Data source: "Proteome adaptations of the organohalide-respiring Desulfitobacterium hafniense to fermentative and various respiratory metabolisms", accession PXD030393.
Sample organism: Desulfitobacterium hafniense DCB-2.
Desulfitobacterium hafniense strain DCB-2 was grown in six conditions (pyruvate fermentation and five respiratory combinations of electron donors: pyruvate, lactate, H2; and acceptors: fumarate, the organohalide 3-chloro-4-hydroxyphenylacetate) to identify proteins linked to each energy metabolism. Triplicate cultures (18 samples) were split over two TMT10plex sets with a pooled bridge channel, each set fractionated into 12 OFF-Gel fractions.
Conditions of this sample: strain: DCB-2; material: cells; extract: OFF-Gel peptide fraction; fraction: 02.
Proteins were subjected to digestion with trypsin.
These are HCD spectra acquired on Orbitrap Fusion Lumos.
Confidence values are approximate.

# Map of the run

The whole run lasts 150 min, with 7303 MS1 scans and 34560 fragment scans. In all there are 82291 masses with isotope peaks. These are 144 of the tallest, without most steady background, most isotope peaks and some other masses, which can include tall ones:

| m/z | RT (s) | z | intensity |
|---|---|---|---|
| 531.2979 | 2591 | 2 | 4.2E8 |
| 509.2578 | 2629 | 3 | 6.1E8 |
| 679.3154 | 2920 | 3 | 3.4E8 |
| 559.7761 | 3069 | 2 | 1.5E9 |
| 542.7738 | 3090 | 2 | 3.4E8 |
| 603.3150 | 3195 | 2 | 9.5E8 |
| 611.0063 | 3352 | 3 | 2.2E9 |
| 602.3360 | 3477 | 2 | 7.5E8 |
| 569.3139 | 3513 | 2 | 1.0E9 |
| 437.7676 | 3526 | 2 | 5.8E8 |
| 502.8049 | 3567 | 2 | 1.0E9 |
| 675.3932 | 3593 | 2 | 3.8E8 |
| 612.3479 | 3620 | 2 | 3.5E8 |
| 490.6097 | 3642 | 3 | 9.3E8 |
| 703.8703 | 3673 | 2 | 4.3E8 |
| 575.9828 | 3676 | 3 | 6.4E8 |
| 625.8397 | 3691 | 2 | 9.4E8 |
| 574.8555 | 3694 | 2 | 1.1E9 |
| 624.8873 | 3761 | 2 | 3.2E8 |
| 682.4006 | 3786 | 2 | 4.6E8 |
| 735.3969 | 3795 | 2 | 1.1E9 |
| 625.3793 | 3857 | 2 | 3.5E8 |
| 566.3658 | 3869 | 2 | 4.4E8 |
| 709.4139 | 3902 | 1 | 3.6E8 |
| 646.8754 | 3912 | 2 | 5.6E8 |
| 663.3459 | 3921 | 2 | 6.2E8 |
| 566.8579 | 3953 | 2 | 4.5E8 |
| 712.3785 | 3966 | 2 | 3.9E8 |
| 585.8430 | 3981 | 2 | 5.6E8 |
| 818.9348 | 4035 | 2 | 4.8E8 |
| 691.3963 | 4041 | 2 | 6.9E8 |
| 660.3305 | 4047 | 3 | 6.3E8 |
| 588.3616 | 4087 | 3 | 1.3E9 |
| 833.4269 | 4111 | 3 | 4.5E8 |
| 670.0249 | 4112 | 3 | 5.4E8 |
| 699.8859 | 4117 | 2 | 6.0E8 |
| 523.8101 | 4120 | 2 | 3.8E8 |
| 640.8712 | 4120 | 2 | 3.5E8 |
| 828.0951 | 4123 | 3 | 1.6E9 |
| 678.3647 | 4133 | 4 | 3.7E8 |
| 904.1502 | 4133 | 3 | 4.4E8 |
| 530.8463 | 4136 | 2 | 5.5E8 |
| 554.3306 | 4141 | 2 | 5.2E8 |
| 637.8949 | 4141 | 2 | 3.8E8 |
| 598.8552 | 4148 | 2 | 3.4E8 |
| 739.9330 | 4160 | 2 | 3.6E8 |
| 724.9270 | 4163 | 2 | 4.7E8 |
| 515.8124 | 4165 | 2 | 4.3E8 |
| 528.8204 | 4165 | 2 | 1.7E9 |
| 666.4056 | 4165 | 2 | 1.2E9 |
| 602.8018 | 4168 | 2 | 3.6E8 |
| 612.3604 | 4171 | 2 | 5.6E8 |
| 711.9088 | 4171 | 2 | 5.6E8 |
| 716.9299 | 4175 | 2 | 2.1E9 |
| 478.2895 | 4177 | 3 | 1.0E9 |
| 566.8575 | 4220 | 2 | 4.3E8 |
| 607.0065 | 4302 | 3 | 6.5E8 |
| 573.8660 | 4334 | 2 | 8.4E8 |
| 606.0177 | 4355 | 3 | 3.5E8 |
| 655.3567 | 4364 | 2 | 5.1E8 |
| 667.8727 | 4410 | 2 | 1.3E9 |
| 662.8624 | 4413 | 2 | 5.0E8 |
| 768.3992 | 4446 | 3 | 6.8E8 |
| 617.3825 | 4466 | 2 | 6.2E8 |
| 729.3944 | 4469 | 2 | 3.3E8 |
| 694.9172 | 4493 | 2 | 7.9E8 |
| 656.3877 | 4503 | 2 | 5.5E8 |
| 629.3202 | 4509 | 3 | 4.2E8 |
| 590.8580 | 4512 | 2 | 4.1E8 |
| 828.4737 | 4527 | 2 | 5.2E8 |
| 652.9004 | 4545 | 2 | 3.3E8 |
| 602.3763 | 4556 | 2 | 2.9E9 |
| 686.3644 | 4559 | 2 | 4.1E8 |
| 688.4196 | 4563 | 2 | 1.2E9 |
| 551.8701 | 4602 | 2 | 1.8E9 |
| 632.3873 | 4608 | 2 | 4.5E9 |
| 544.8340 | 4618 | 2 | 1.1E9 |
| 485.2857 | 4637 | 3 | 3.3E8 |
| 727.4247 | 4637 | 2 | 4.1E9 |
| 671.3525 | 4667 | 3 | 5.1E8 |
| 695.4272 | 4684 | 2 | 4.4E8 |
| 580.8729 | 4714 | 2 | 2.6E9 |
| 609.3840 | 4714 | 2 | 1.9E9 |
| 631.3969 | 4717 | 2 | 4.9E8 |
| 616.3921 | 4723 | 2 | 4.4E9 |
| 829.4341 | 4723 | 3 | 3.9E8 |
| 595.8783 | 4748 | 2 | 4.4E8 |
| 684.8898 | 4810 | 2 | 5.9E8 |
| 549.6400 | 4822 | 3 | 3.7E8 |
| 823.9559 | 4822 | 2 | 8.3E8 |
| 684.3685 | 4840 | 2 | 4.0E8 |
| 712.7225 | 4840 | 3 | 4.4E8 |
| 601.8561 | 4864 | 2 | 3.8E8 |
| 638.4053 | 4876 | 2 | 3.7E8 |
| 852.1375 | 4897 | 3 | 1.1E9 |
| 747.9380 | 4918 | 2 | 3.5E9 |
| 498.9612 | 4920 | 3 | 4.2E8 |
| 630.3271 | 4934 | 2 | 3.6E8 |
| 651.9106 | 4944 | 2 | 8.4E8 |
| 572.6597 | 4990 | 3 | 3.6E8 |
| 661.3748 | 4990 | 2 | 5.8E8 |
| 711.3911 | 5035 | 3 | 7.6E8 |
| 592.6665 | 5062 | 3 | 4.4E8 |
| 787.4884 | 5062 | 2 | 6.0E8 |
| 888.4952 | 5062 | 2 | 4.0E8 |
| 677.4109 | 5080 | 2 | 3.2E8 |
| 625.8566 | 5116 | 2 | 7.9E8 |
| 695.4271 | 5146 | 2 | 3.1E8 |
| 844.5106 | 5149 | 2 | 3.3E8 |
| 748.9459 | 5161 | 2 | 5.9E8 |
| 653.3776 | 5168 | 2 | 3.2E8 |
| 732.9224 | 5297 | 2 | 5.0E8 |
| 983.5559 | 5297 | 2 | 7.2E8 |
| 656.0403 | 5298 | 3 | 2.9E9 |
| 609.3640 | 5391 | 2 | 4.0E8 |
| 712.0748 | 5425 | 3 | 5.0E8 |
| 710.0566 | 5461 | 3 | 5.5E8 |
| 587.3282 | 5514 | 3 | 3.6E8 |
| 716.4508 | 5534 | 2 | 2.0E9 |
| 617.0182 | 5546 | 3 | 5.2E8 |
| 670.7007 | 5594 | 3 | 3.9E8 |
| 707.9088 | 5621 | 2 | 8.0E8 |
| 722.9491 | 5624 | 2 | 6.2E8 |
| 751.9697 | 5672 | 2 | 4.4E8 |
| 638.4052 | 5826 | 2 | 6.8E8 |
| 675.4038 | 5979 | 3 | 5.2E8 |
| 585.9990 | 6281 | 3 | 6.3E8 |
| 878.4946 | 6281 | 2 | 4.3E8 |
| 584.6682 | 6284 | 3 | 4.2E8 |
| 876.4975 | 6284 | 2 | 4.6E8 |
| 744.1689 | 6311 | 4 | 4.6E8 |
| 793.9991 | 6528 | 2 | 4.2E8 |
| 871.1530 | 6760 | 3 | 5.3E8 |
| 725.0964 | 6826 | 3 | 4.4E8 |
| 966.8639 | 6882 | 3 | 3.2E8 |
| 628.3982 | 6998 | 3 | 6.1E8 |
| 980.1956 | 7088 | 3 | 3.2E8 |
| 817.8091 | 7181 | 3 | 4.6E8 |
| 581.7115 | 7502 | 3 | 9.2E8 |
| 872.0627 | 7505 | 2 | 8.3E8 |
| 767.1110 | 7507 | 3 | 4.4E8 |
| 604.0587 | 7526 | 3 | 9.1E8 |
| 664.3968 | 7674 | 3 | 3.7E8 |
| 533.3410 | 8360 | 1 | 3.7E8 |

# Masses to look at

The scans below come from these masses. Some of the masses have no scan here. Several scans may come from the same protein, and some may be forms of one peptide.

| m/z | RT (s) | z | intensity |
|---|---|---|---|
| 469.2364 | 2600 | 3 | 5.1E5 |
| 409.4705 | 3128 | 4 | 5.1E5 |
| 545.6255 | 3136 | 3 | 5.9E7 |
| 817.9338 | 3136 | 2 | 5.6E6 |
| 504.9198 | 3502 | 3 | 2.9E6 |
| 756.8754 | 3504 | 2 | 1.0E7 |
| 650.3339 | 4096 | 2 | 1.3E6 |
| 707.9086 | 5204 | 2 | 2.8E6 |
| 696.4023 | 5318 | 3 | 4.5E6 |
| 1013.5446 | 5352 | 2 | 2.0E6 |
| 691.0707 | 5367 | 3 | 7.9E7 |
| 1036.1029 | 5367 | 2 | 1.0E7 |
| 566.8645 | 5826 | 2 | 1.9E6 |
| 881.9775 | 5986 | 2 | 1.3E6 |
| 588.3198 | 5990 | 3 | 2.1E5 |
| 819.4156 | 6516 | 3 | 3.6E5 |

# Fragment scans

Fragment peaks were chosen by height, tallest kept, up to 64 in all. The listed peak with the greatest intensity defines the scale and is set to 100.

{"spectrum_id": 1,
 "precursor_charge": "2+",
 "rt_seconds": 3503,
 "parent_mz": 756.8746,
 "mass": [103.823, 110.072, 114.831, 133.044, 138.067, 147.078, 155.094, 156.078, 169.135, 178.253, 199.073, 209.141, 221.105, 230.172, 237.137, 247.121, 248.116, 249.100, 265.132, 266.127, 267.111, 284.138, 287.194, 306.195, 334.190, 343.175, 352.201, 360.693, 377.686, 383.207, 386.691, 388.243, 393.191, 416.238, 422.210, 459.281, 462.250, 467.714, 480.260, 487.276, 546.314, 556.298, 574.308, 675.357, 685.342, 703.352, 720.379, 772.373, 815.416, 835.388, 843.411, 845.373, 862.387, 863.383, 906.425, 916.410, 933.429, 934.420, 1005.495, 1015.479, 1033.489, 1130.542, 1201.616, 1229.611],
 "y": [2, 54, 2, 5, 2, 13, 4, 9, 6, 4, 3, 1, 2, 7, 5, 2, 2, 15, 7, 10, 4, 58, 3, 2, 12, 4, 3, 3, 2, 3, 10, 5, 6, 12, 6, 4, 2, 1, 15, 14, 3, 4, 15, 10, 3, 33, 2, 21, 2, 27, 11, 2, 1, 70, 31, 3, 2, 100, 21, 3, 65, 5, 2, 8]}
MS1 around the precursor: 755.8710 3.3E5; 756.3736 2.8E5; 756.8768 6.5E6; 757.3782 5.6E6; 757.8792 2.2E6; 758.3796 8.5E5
Ranked matches:
* [+229.1629]-GEASEC[+57.0215]AVPVHQ (0.99)
Marked peaks: b(7) at 934.420; b(6) at 863.383; b(8) at 1033.489; y(2) at 284.138; imm H at 110.072; b(5) at 703.352; a(7) at 906.425; a(6) at 835.388; a(8) at 1005.495; b(4) at 574.308; y(4) at 480.260; b(3) at 487.276; y(1) at 147.078; internal PVH at 334.190; b(2) at 416.238; a(5) at 675.357; y(2)-H2O at 266.127; b(10) at 1229.611; tag ion at 230.172; internal VH at 237.137; b(9) at 1130.542; imm C(cam) at 133.044; a(2) at 388.243; y(2)-NH3 at 267.111; b(4)-H2O at 556.298; a(3) at 459.281; b(5)-H2O at 685.342; b(7)-H2O at 916.410; a(4) at 546.314; y(3) at 383.207; b(1) at 287.194; b(8)-H2O at 1015.479; b(6)-H2O at 845.373; a(10) at 1201.616; y(4)-H2O at 462.250; internal VH-CO at 209.141

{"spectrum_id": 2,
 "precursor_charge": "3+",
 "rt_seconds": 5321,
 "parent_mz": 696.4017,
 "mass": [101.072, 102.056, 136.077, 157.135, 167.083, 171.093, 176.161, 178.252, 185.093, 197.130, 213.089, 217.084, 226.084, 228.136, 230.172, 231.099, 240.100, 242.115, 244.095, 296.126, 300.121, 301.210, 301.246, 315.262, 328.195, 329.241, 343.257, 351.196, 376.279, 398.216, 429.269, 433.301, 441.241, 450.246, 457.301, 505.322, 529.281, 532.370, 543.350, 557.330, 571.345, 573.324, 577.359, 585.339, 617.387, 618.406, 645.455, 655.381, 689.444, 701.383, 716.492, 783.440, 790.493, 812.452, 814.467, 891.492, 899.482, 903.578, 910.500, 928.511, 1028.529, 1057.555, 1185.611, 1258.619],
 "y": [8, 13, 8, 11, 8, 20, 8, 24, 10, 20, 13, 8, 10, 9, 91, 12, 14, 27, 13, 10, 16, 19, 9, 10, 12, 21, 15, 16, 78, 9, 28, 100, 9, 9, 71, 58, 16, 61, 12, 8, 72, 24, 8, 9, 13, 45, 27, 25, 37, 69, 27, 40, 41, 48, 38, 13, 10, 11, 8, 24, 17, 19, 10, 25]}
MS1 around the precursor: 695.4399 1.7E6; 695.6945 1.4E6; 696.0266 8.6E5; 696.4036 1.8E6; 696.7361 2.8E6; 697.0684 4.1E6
Ranked matches:
* [+229.1629]-INNP[+15.9949]QSETEIAIVGK[+229.1629] (0.75)
* something else (0.25)
Marked peaks: y(2) at 433.301; tag ion at 230.172; y(1) at 376.279; b(3) at 571.345; b(2) at 457.301; y(3) at 532.370; b(5) at 812.452; y(5) at 716.492; y(4) at 645.455; b(9) at 1258.619; b(7) at 1028.529; b(1) at 343.257; imm E at 102.056; a(3) at 543.350; a(1) at 315.262; b(6) at 899.482; imm Q at 101.072

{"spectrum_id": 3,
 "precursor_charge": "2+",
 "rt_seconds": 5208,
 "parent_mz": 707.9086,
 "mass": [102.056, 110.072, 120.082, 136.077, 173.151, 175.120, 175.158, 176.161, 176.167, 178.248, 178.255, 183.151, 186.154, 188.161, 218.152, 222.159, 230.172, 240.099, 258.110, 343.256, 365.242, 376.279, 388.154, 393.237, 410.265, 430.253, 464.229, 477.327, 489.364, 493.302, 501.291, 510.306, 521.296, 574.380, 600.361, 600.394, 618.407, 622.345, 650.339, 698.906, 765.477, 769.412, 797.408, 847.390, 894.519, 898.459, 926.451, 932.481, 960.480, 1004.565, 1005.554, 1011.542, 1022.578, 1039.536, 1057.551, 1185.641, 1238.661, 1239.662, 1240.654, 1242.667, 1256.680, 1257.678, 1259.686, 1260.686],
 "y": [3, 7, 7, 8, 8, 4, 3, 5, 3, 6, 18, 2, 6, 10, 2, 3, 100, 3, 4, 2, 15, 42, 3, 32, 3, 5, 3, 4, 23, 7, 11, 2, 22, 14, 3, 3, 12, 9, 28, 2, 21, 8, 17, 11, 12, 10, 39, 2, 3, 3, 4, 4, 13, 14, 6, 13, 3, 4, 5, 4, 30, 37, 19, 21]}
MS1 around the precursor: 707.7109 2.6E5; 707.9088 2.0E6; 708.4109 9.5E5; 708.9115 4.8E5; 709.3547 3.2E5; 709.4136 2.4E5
Ranked matches:
* [+229.1629]-YQEFELK[+229.1629] (0.99)
Marked peaks: tag ion at 230.172; y(1) at 376.279; b(5) at 926.451; b(1) at 393.237; b(3) at 650.339; y(2) at 489.364; b(2) at 521.296; y(4) at 765.477; b(4) at 797.408; a(1) at 365.242; b(6) at 1039.536; y(6) at 1022.578; y(3) at 618.407; y(5) at 894.519; a(5) at 898.459; a(3) at 622.345; a(4) at 769.412; imm Y at 136.077; imm F at 120.082; a(2) at 493.302; a(6) at 1011.542; y(6)-NH3 at 1005.554; internal QE at 258.110; y(3)-H2O at 600.394; y(6)-H2O at 1004.565; internal QE-H2O at 240.099; imm E at 102.056; prec-H2O²⁺ at 698.906

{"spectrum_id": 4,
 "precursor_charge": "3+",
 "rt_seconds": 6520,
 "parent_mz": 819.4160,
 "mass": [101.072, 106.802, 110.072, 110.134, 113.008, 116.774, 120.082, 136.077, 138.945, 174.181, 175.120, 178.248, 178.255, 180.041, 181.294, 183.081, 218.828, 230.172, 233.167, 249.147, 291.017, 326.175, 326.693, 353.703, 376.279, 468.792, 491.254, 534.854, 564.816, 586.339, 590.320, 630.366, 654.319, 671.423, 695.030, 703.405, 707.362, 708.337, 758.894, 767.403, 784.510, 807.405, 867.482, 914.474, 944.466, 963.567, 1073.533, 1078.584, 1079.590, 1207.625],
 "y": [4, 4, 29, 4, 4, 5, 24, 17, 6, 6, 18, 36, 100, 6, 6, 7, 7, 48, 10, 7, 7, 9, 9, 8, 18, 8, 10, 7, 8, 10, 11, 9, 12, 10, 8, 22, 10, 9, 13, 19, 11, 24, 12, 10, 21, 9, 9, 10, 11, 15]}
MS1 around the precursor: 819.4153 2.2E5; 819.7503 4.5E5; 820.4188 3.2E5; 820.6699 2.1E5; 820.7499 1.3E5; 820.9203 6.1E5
Ranked matches:
* [+229.1629]-M[+15.9949]NYIFLDEIQHVEQFER (0.95)
Marked peaks: tag ion at 230.172; imm H at 110.072; y(6) at 807.405; imm F at 120.082; b(4)-CH4SO at 703.405; y(7) at 944.466; b(4) at 767.403; y(1) at 175.120; imm Y at 136.077; b(8)-CH4SO at 1207.625; b(3) at 654.319; b(7)-CH4SO+i at 1079.590; b(3)-CH4SO at 590.320; b(2) at 491.254; b(7)-CH4SO at 1078.584; b(5) at 914.474; y(5) at 708.337; imm Q at 101.072

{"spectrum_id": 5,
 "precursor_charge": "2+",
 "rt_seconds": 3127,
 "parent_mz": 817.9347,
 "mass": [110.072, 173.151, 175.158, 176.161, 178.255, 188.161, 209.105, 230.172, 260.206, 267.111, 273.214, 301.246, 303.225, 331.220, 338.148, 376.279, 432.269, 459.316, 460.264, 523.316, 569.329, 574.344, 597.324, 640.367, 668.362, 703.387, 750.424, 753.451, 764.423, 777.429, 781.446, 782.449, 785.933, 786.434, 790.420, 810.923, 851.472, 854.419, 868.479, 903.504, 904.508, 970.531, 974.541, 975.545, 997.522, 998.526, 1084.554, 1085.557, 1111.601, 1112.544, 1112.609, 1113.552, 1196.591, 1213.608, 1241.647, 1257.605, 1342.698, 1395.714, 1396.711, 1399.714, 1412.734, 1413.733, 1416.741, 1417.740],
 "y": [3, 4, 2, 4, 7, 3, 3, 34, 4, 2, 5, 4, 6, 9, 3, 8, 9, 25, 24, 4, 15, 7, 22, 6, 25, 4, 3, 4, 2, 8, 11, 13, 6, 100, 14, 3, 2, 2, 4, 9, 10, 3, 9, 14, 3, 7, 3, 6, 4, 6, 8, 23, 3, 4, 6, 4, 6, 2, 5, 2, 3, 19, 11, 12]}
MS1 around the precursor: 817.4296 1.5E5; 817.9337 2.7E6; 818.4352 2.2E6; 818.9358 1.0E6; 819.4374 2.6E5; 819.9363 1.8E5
Ranked matches:
* [+229.1629]-TEHAISEDM[+15.9949]K[+229.1629] (0.99)
Marked peaks: tag ion at 230.172; b(4) at 668.362; y(2)-CH4SO at 459.316; b(2) at 460.264; b(3) at 597.324; a(3) at 569.329; y(5)-CH4SO at 790.420; b(5) at 781.446; y(6)-CH4SO+i at 904.508; y(7)-CH4SO at 974.541; y(6)-CH4SO at 903.504; b(1) at 331.220; a(2) at 432.269; y(1) at 376.279; y(3)-CH4SO at 574.344; prec-CH4SO²⁺ at 785.933; b(8) at 1112.544; a(4) at 640.367; a(1) at 303.225; y(8)-CH4SO at 1111.601; y(4)-CH4SO at 703.387; b(6) at 868.479; y(2) at 523.316; a(5) at 753.451; b(7) at 997.522; a(8) at 1084.554; internal EHA at 338.148; imm H at 110.072; y(5) at 854.419

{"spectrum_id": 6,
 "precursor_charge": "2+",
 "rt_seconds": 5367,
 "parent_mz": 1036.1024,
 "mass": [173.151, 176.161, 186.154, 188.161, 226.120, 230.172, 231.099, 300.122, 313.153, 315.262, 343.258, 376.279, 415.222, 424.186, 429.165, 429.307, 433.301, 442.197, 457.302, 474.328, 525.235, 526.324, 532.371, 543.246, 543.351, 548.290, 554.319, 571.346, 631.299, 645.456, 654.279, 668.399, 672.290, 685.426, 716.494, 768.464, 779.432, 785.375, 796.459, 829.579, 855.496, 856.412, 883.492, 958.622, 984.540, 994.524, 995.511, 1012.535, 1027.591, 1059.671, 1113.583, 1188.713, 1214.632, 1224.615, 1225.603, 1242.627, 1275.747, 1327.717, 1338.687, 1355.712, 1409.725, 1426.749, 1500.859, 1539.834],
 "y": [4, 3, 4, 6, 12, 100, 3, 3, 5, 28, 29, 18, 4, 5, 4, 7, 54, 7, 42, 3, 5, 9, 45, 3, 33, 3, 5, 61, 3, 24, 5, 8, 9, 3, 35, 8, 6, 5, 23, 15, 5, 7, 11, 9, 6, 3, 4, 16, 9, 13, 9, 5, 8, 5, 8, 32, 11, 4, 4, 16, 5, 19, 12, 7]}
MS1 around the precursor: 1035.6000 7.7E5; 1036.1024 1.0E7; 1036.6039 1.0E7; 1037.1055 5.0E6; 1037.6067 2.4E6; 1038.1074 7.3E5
Ranked matches:
* [+229.1629]-INNPQSETEIAIVGK[+229.1629] (0.99)
Marked peaks: tag ion at 230.172; b(3) at 571.346; y(2) at 433.301; y(3) at 532.371; b(2) at 457.302; y(5) at 716.494; a(3) at 543.351; b(9) at 1242.627; b(1) at 343.258; a(1) at 315.262; y(4) at 645.456; b(5) at 796.459; b(11) at 1426.749; y(1) at 376.279; b(7) at 1012.535; b(10) at 1355.712; y(6) at 829.579; y(8) at 1059.671; y(12) at 1500.859; internal PQ at 226.120; b(6) at 883.492; y(10) at 1275.747; b(8) at 1113.583; internal PQSETE at 672.290; prec-NH3²⁺ at 1027.591; y(7) at 958.622; a(5) at 768.464; b(9)-NH3 at 1225.603; b(4) at 668.399; a(9) at 1214.632; b(12) at 1539.834; a(2) at 429.307; internal PQSE at 442.197; a(7) at 984.540; b(5)-NH3 at 779.432; b(11)-NH3 at 1409.725; y(9) at 1188.713; internal PQS at 313.153; b(3)-NH3 at 554.319; a(6) at 855.496; b(9)-H2O at 1224.615; a(10) at 1327.717; b(10)-NH3 at 1338.687; b(7)-NH3 at 995.511; internal TEIA at 415.222; b(7)-H2O at 994.524; internal ET at 231.099; internal PQSET at 543.246

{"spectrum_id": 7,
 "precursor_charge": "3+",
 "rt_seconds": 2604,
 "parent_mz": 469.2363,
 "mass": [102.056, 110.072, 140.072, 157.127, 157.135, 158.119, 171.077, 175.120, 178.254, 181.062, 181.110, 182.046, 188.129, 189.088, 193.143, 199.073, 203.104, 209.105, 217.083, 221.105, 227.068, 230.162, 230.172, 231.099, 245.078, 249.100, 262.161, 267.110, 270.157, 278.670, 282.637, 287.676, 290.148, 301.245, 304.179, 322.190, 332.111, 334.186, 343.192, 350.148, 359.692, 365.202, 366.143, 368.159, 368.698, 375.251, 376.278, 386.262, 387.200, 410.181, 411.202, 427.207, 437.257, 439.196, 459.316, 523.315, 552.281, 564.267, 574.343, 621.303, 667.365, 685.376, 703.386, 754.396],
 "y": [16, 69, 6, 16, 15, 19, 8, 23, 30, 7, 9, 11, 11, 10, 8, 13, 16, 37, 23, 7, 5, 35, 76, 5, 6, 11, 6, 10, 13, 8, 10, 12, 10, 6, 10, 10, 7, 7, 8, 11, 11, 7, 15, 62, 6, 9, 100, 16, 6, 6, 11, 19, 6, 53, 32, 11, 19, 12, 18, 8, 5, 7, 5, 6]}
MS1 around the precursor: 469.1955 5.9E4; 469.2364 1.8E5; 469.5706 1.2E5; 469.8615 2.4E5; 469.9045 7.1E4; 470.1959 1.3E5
Compared with scan 5, the neutral mass is about 229.17 Da lighter. The peaks in common include that scan's y(1) and y(2). Moved by the same mass: scan 5's b(2) to 231.099, b(3) to 368.159, b(4) to 439.196, b(5) to 552.281.
Ranked matches:
* TEHAISEDM[+15.9949]K[+229.1629] (0.99)
Marked peaks: y(1) at 376.278; tag ion at 230.172; imm H at 110.072; b(3) at 368.159; b(4) at 439.196; y(2)-CH4SO²⁺ at 230.162; y(2)-CH4SO at 459.316; b(5) at 552.281; y(3)-CH4SO at 574.343; imm E at 102.056; a(2) at 203.104; y(2) at 523.315; a(4) at 411.202; b(3)-H2O at 350.148; internal HAI at 322.190; b(6)-H2O at 621.303; internal SED at 332.111; y(2)²⁺ at 262.161; y(4)-CH4SO at 703.386; b(2) at 231.099

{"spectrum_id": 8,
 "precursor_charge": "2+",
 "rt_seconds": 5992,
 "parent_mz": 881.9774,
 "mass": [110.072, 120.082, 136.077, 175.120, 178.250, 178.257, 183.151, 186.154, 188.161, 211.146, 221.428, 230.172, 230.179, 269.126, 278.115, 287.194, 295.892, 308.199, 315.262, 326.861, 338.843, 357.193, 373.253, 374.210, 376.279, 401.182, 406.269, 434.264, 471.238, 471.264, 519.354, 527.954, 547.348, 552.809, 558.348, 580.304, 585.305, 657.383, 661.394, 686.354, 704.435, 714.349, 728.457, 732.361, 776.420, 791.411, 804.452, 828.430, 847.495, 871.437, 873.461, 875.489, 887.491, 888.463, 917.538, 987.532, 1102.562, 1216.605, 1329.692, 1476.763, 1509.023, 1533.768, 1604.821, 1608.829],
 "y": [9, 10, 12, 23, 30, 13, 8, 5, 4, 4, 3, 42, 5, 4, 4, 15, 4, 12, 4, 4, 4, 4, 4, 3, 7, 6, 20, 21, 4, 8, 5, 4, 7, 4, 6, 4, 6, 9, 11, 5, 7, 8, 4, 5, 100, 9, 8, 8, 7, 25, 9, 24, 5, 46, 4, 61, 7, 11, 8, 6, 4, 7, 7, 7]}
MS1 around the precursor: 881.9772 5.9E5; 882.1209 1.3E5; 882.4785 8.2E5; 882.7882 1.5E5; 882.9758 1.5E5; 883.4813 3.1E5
Ranked matches:
* [+229.1629]-GFLNDVPPIYNER (0.99)
Marked peaks: b(5) at 776.420; y(8) at 987.532; y(7) at 888.463; tag ion at 230.172; y(7)-NH3 at 871.437; b(6) at 875.489; y(1) at 175.120; b(2) at 434.264; a(2) at 406.269; b(1) at 287.194; internal PPI at 308.199; imm Y at 136.077; y(10) at 1216.605; b(4) at 661.394; imm F at 120.082; prec-NH3²⁺ at 873.461; y(6) at 791.411; internal PPIYNE at 714.349; internal PPIY at 471.264; y(11) at 1329.692; internal PI-CO at 183.151; a(6) at 847.495; y(9) at 1102.562; b(3) at 547.348; y(12) at 1476.763; y(3)-NH3 at 401.182; internal PPIYN at 585.305; a(3) at 519.354; internal PI at 211.146; internal YN at 278.115; internal PIY at 374.210

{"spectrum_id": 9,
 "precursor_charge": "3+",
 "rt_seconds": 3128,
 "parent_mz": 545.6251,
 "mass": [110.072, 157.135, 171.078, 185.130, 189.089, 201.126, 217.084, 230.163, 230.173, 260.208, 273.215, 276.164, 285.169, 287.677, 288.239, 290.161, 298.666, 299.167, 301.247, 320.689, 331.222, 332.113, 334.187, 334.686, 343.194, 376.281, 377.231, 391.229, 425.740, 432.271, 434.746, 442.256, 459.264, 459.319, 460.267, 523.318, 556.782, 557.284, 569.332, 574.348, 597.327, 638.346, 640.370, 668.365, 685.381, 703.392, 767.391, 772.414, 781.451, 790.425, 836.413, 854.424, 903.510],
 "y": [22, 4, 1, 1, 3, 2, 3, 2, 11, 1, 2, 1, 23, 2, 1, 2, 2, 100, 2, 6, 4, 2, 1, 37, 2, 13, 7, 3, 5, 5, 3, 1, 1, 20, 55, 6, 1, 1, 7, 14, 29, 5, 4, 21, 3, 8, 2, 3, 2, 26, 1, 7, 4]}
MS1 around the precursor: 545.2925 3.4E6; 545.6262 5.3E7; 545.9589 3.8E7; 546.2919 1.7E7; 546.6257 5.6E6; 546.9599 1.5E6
The same neutral mass as scan 5, at another charge and at about the same time. Recurring here: that scan's b(1), b(2), b(3), b(4), b(5), y(1), y(2) and y(5).
Ranked matches:
* [+229.1629]-TEHAISEDM[+15.9949]K[+229.1629] (0.99)
Marked peaks: b(3)²⁺ at 299.167; b(2) at 460.267; b(4)²⁺ at 334.686; b(3) at 597.327; y(5)-CH4SO at 790.425; imm H at 110.072; b(4) at 668.365; y(2)-CH4SO at 459.319; y(3)-CH4SO at 574.348; y(1) at 376.281; tag ion at 230.173; y(4)-CH4SO at 703.392; a(3) at 569.332; y(5) at 854.424; y(2) at 523.318; b(6)-H2O²⁺ at 425.740; y(3) at 638.346; a(2) at 432.271; y(6)-CH4SO at 903.510; a(4) at 640.370; b(1) at 331.222; internal AI-CO at 157.135; b(6)²⁺ at 434.746; internal SE at 217.084; internal SE-CO at 189.089; b(5)²⁺ at 391.229; b(5) at 781.451; y(4) at 767.391; internal SED at 332.113; b(3)-H2O²⁺ at 290.161; internal IS at 201.126; b(8)²⁺+i at 557.284; y(5)-H2O at 836.413; b(8)²⁺ at 556.782; b(2)-H2O at 442.256; internal AI at 185.130

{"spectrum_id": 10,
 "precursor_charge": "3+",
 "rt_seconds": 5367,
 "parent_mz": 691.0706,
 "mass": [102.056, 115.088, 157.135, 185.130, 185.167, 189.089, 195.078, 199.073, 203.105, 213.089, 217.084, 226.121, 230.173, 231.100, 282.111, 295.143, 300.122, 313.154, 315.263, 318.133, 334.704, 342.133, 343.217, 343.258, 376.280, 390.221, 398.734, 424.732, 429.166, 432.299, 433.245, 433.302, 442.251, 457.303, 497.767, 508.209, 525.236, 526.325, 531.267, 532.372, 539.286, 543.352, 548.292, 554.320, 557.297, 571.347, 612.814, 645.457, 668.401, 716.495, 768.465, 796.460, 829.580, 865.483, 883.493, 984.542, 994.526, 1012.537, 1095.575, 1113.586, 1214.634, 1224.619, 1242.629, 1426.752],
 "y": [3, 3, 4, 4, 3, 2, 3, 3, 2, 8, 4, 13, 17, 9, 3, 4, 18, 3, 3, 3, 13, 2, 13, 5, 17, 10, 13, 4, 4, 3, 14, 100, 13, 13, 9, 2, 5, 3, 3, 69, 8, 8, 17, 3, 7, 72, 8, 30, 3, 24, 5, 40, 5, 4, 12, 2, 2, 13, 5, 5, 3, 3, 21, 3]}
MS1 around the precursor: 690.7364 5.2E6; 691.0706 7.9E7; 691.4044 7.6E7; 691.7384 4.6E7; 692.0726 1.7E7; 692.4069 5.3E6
The same neutral mass as scan 6, at another charge and at about the same time. Shared peaks include scan 6's b(9), b(11), y(1), y(2), y(3), y(4), y(5) and y(6).
Ranked matches:
* [+229.1629]-INNPQSETEIAIVGK[+229.1629] (0.99)
Marked peaks: y(2) at 433.302; b(3) at 571.347; y(3) at 532.372; b(5) at 796.460; y(4) at 645.457; y(5) at 716.495; b(9) at 1242.629; internal SET-H2O at 300.122; tag ion at 230.173; y(1) at 376.280; b(2) at 457.303; internal PQ at 226.121; b(7) at 1012.537; b(6) at 883.493; internal ET at 231.100; a(3) at 543.352; internal ET-H2O at 213.089; y(6) at 829.580; a(5) at 768.465; b(8) at 1113.586; b(1) at 343.258; b(8)-H2O at 1095.575; internal IA-CO at 157.135; internal SE at 217.084; internal IA at 185.130; b(6)-H2O at 865.483; internal PQS-H2O at 295.143; b(4) at 668.401; b(3)-NH3 at 554.320; a(9) at 1214.634; b(9)-H2O at 1224.619; internal SET at 318.133; internal SE-H2O at 199.073; imm E at 102.056; a(1) at 315.263; b(11) at 1426.752; internal PQS at 313.154; b(7)-H2O at 994.526; a(7) at 984.542; internal SE-CO at 189.089; internal ET-CO at 203.105

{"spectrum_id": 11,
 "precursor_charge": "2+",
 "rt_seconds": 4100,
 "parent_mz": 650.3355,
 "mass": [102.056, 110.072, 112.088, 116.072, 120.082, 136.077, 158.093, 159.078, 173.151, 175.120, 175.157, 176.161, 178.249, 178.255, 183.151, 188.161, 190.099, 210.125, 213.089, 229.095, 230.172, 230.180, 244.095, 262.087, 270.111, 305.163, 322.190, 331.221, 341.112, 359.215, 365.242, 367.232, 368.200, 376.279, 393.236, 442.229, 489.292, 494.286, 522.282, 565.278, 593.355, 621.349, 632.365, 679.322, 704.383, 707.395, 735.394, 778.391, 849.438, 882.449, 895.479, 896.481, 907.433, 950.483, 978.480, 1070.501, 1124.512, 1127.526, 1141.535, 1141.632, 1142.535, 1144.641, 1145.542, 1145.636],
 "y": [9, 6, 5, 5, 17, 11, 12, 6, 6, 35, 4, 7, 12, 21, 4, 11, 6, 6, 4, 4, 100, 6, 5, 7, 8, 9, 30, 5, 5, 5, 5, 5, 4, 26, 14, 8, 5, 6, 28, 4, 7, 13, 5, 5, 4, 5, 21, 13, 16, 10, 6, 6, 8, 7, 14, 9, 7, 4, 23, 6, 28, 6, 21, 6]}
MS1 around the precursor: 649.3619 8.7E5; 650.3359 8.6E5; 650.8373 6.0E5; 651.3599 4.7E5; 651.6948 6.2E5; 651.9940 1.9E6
Ranked matches:
* [+229.1629]-YEVNNQ[+0.9840]FR (0.99)
Marked peaks: tag ion at 230.172; y(1) at 175.120; y(2) at 322.190; b(2) at 522.282; b(4) at 735.394; imm F at 120.082; b(5) at 849.438; b(1) at 393.236; b(6) at 978.480; b(3) at 621.349; y(6) at 778.391; y(1)-NH3 at 158.093; imm Y at 136.077; imm E at 102.056; y(2)-NH3 at 305.163; y(7) at 907.433; a(3) at 593.355; a(6) at 950.483; a(2) at 494.286; y(5) at 679.322; a(4) at 707.395; imm R-NH3 at 112.088; a(1) at 365.242; y(4) at 565.278

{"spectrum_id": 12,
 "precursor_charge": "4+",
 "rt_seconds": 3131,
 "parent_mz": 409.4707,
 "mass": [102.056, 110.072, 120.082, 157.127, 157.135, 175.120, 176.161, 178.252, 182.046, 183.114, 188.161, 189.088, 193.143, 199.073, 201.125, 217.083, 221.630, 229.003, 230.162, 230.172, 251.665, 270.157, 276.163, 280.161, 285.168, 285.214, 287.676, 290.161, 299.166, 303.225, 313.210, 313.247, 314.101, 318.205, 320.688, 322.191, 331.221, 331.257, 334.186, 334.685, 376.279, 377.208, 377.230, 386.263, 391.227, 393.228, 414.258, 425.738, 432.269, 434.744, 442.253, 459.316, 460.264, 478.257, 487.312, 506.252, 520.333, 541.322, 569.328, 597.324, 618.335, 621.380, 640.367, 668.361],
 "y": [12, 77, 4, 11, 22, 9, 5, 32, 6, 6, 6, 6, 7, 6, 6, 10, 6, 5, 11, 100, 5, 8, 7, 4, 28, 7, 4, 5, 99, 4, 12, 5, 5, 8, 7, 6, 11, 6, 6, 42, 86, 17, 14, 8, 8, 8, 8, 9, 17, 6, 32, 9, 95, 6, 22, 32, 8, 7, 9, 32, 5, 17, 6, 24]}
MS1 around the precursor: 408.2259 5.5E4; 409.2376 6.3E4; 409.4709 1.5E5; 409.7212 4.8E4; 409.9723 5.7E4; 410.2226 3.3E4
The same neutral mass as scan 9, at another charge and at about the same time. Shared peaks include scan 9's b(2), b(3), b(3)²⁺, b(4), b(4)²⁺, b(5)²⁺, b(6)²⁺ and y(1).
Ranked matches:
* [+229.1629]-TEHAISEDM[+15.9949]K[+229.1629] (0.99)
Marked peaks: tag ion at 230.172; b(3)²⁺ at 299.166; b(2) at 460.264; y(1) at 376.279; imm H at 110.072; b(4)²⁺ at 334.685; b(2)-H2O at 442.253; b(3) at 597.324; b(4) at 668.361; a(2) at 432.269; imm E at 102.056; b(1) at 331.221; internal SE at 217.083; a(3) at 569.328; y(2)-CH4SO at 459.316; b(6)-H2O²⁺ at 425.738; b(5)²⁺ at 391.227; a(4) at 640.367; internal SE-CO at 189.088; internal IS at 201.125; internal SE-H2O at 199.073; internal HAI at 322.191; b(6)²⁺ at 434.744; internal IS-H2O at 183.114; b(3)-H2O²⁺ at 290.161; a(1) at 303.225

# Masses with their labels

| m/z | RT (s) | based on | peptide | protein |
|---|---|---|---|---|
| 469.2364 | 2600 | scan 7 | TEHAISEDM[+15.9949]K[+229.1629] | pyrG |
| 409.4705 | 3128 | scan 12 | [+229.1629]-TEHAISEDM[+15.9949]K[+229.1629] | pyrG |
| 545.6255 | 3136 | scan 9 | [+229.1629]-TEHAISEDM[+15.9949]K[+229.1629] | pyrG |
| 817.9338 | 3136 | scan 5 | [+229.1629]-TEHAISEDM[+15.9949]K[+229.1629] | pyrG |
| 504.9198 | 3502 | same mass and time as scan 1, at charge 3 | [+229.1629]-GEASEC[+57.0215]AVPVHQ | Molybdenum cofactor synthesis domain protein (B8FNT4) |
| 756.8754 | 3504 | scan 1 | [+229.1629]-GEASEC[+57.0215]AVPVHQ | Molybdenum cofactor synthesis domain protein (B8FNT4) |
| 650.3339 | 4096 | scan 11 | [+229.1629]-YEVNNQ[+0.9840]FR | pyrG |
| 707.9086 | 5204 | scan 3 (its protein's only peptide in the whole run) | [+229.1629]-YQEFELK[+229.1629] | ABC transporter related (B8FSU6) (rests on one peptide) |
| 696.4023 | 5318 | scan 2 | [+229.1629]-INNP[+15.9949]QSETEIAIVGK[+229.1629] (uncertain) | pyrG, if the peptide is right |
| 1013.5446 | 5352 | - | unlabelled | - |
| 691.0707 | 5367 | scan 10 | [+229.1629]-INNPQSETEIAIVGK[+229.1629] | pyrG |
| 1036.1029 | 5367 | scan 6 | [+229.1629]-INNPQSETEIAIVGK[+229.1629] | pyrG |
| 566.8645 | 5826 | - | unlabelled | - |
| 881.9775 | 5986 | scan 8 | [+229.1629]-GFLNDVPPIYNER | Sialate O-acetylesterase domain-containing protein (B8FPC0) |
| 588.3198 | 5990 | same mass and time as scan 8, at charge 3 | [+229.1629]-GFLNDVPPIYNER | Sialate O-acetylesterase domain-containing protein (B8FPC0) |
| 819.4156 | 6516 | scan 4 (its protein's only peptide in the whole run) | [+229.1629]-M[+15.9949]NYIFLDEIQHVEQFER | ATPase (B8FZ11) (rests on one peptide) |

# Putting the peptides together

- Scans 5, 6, 7, 9, 10, 11 and 12: 3 peptides of CTP synthase (pyrG, Q24MK9). These scans cover residues 213-222, 284-298 and 463-470 of its 532 residues. Scan 2 may belong here too.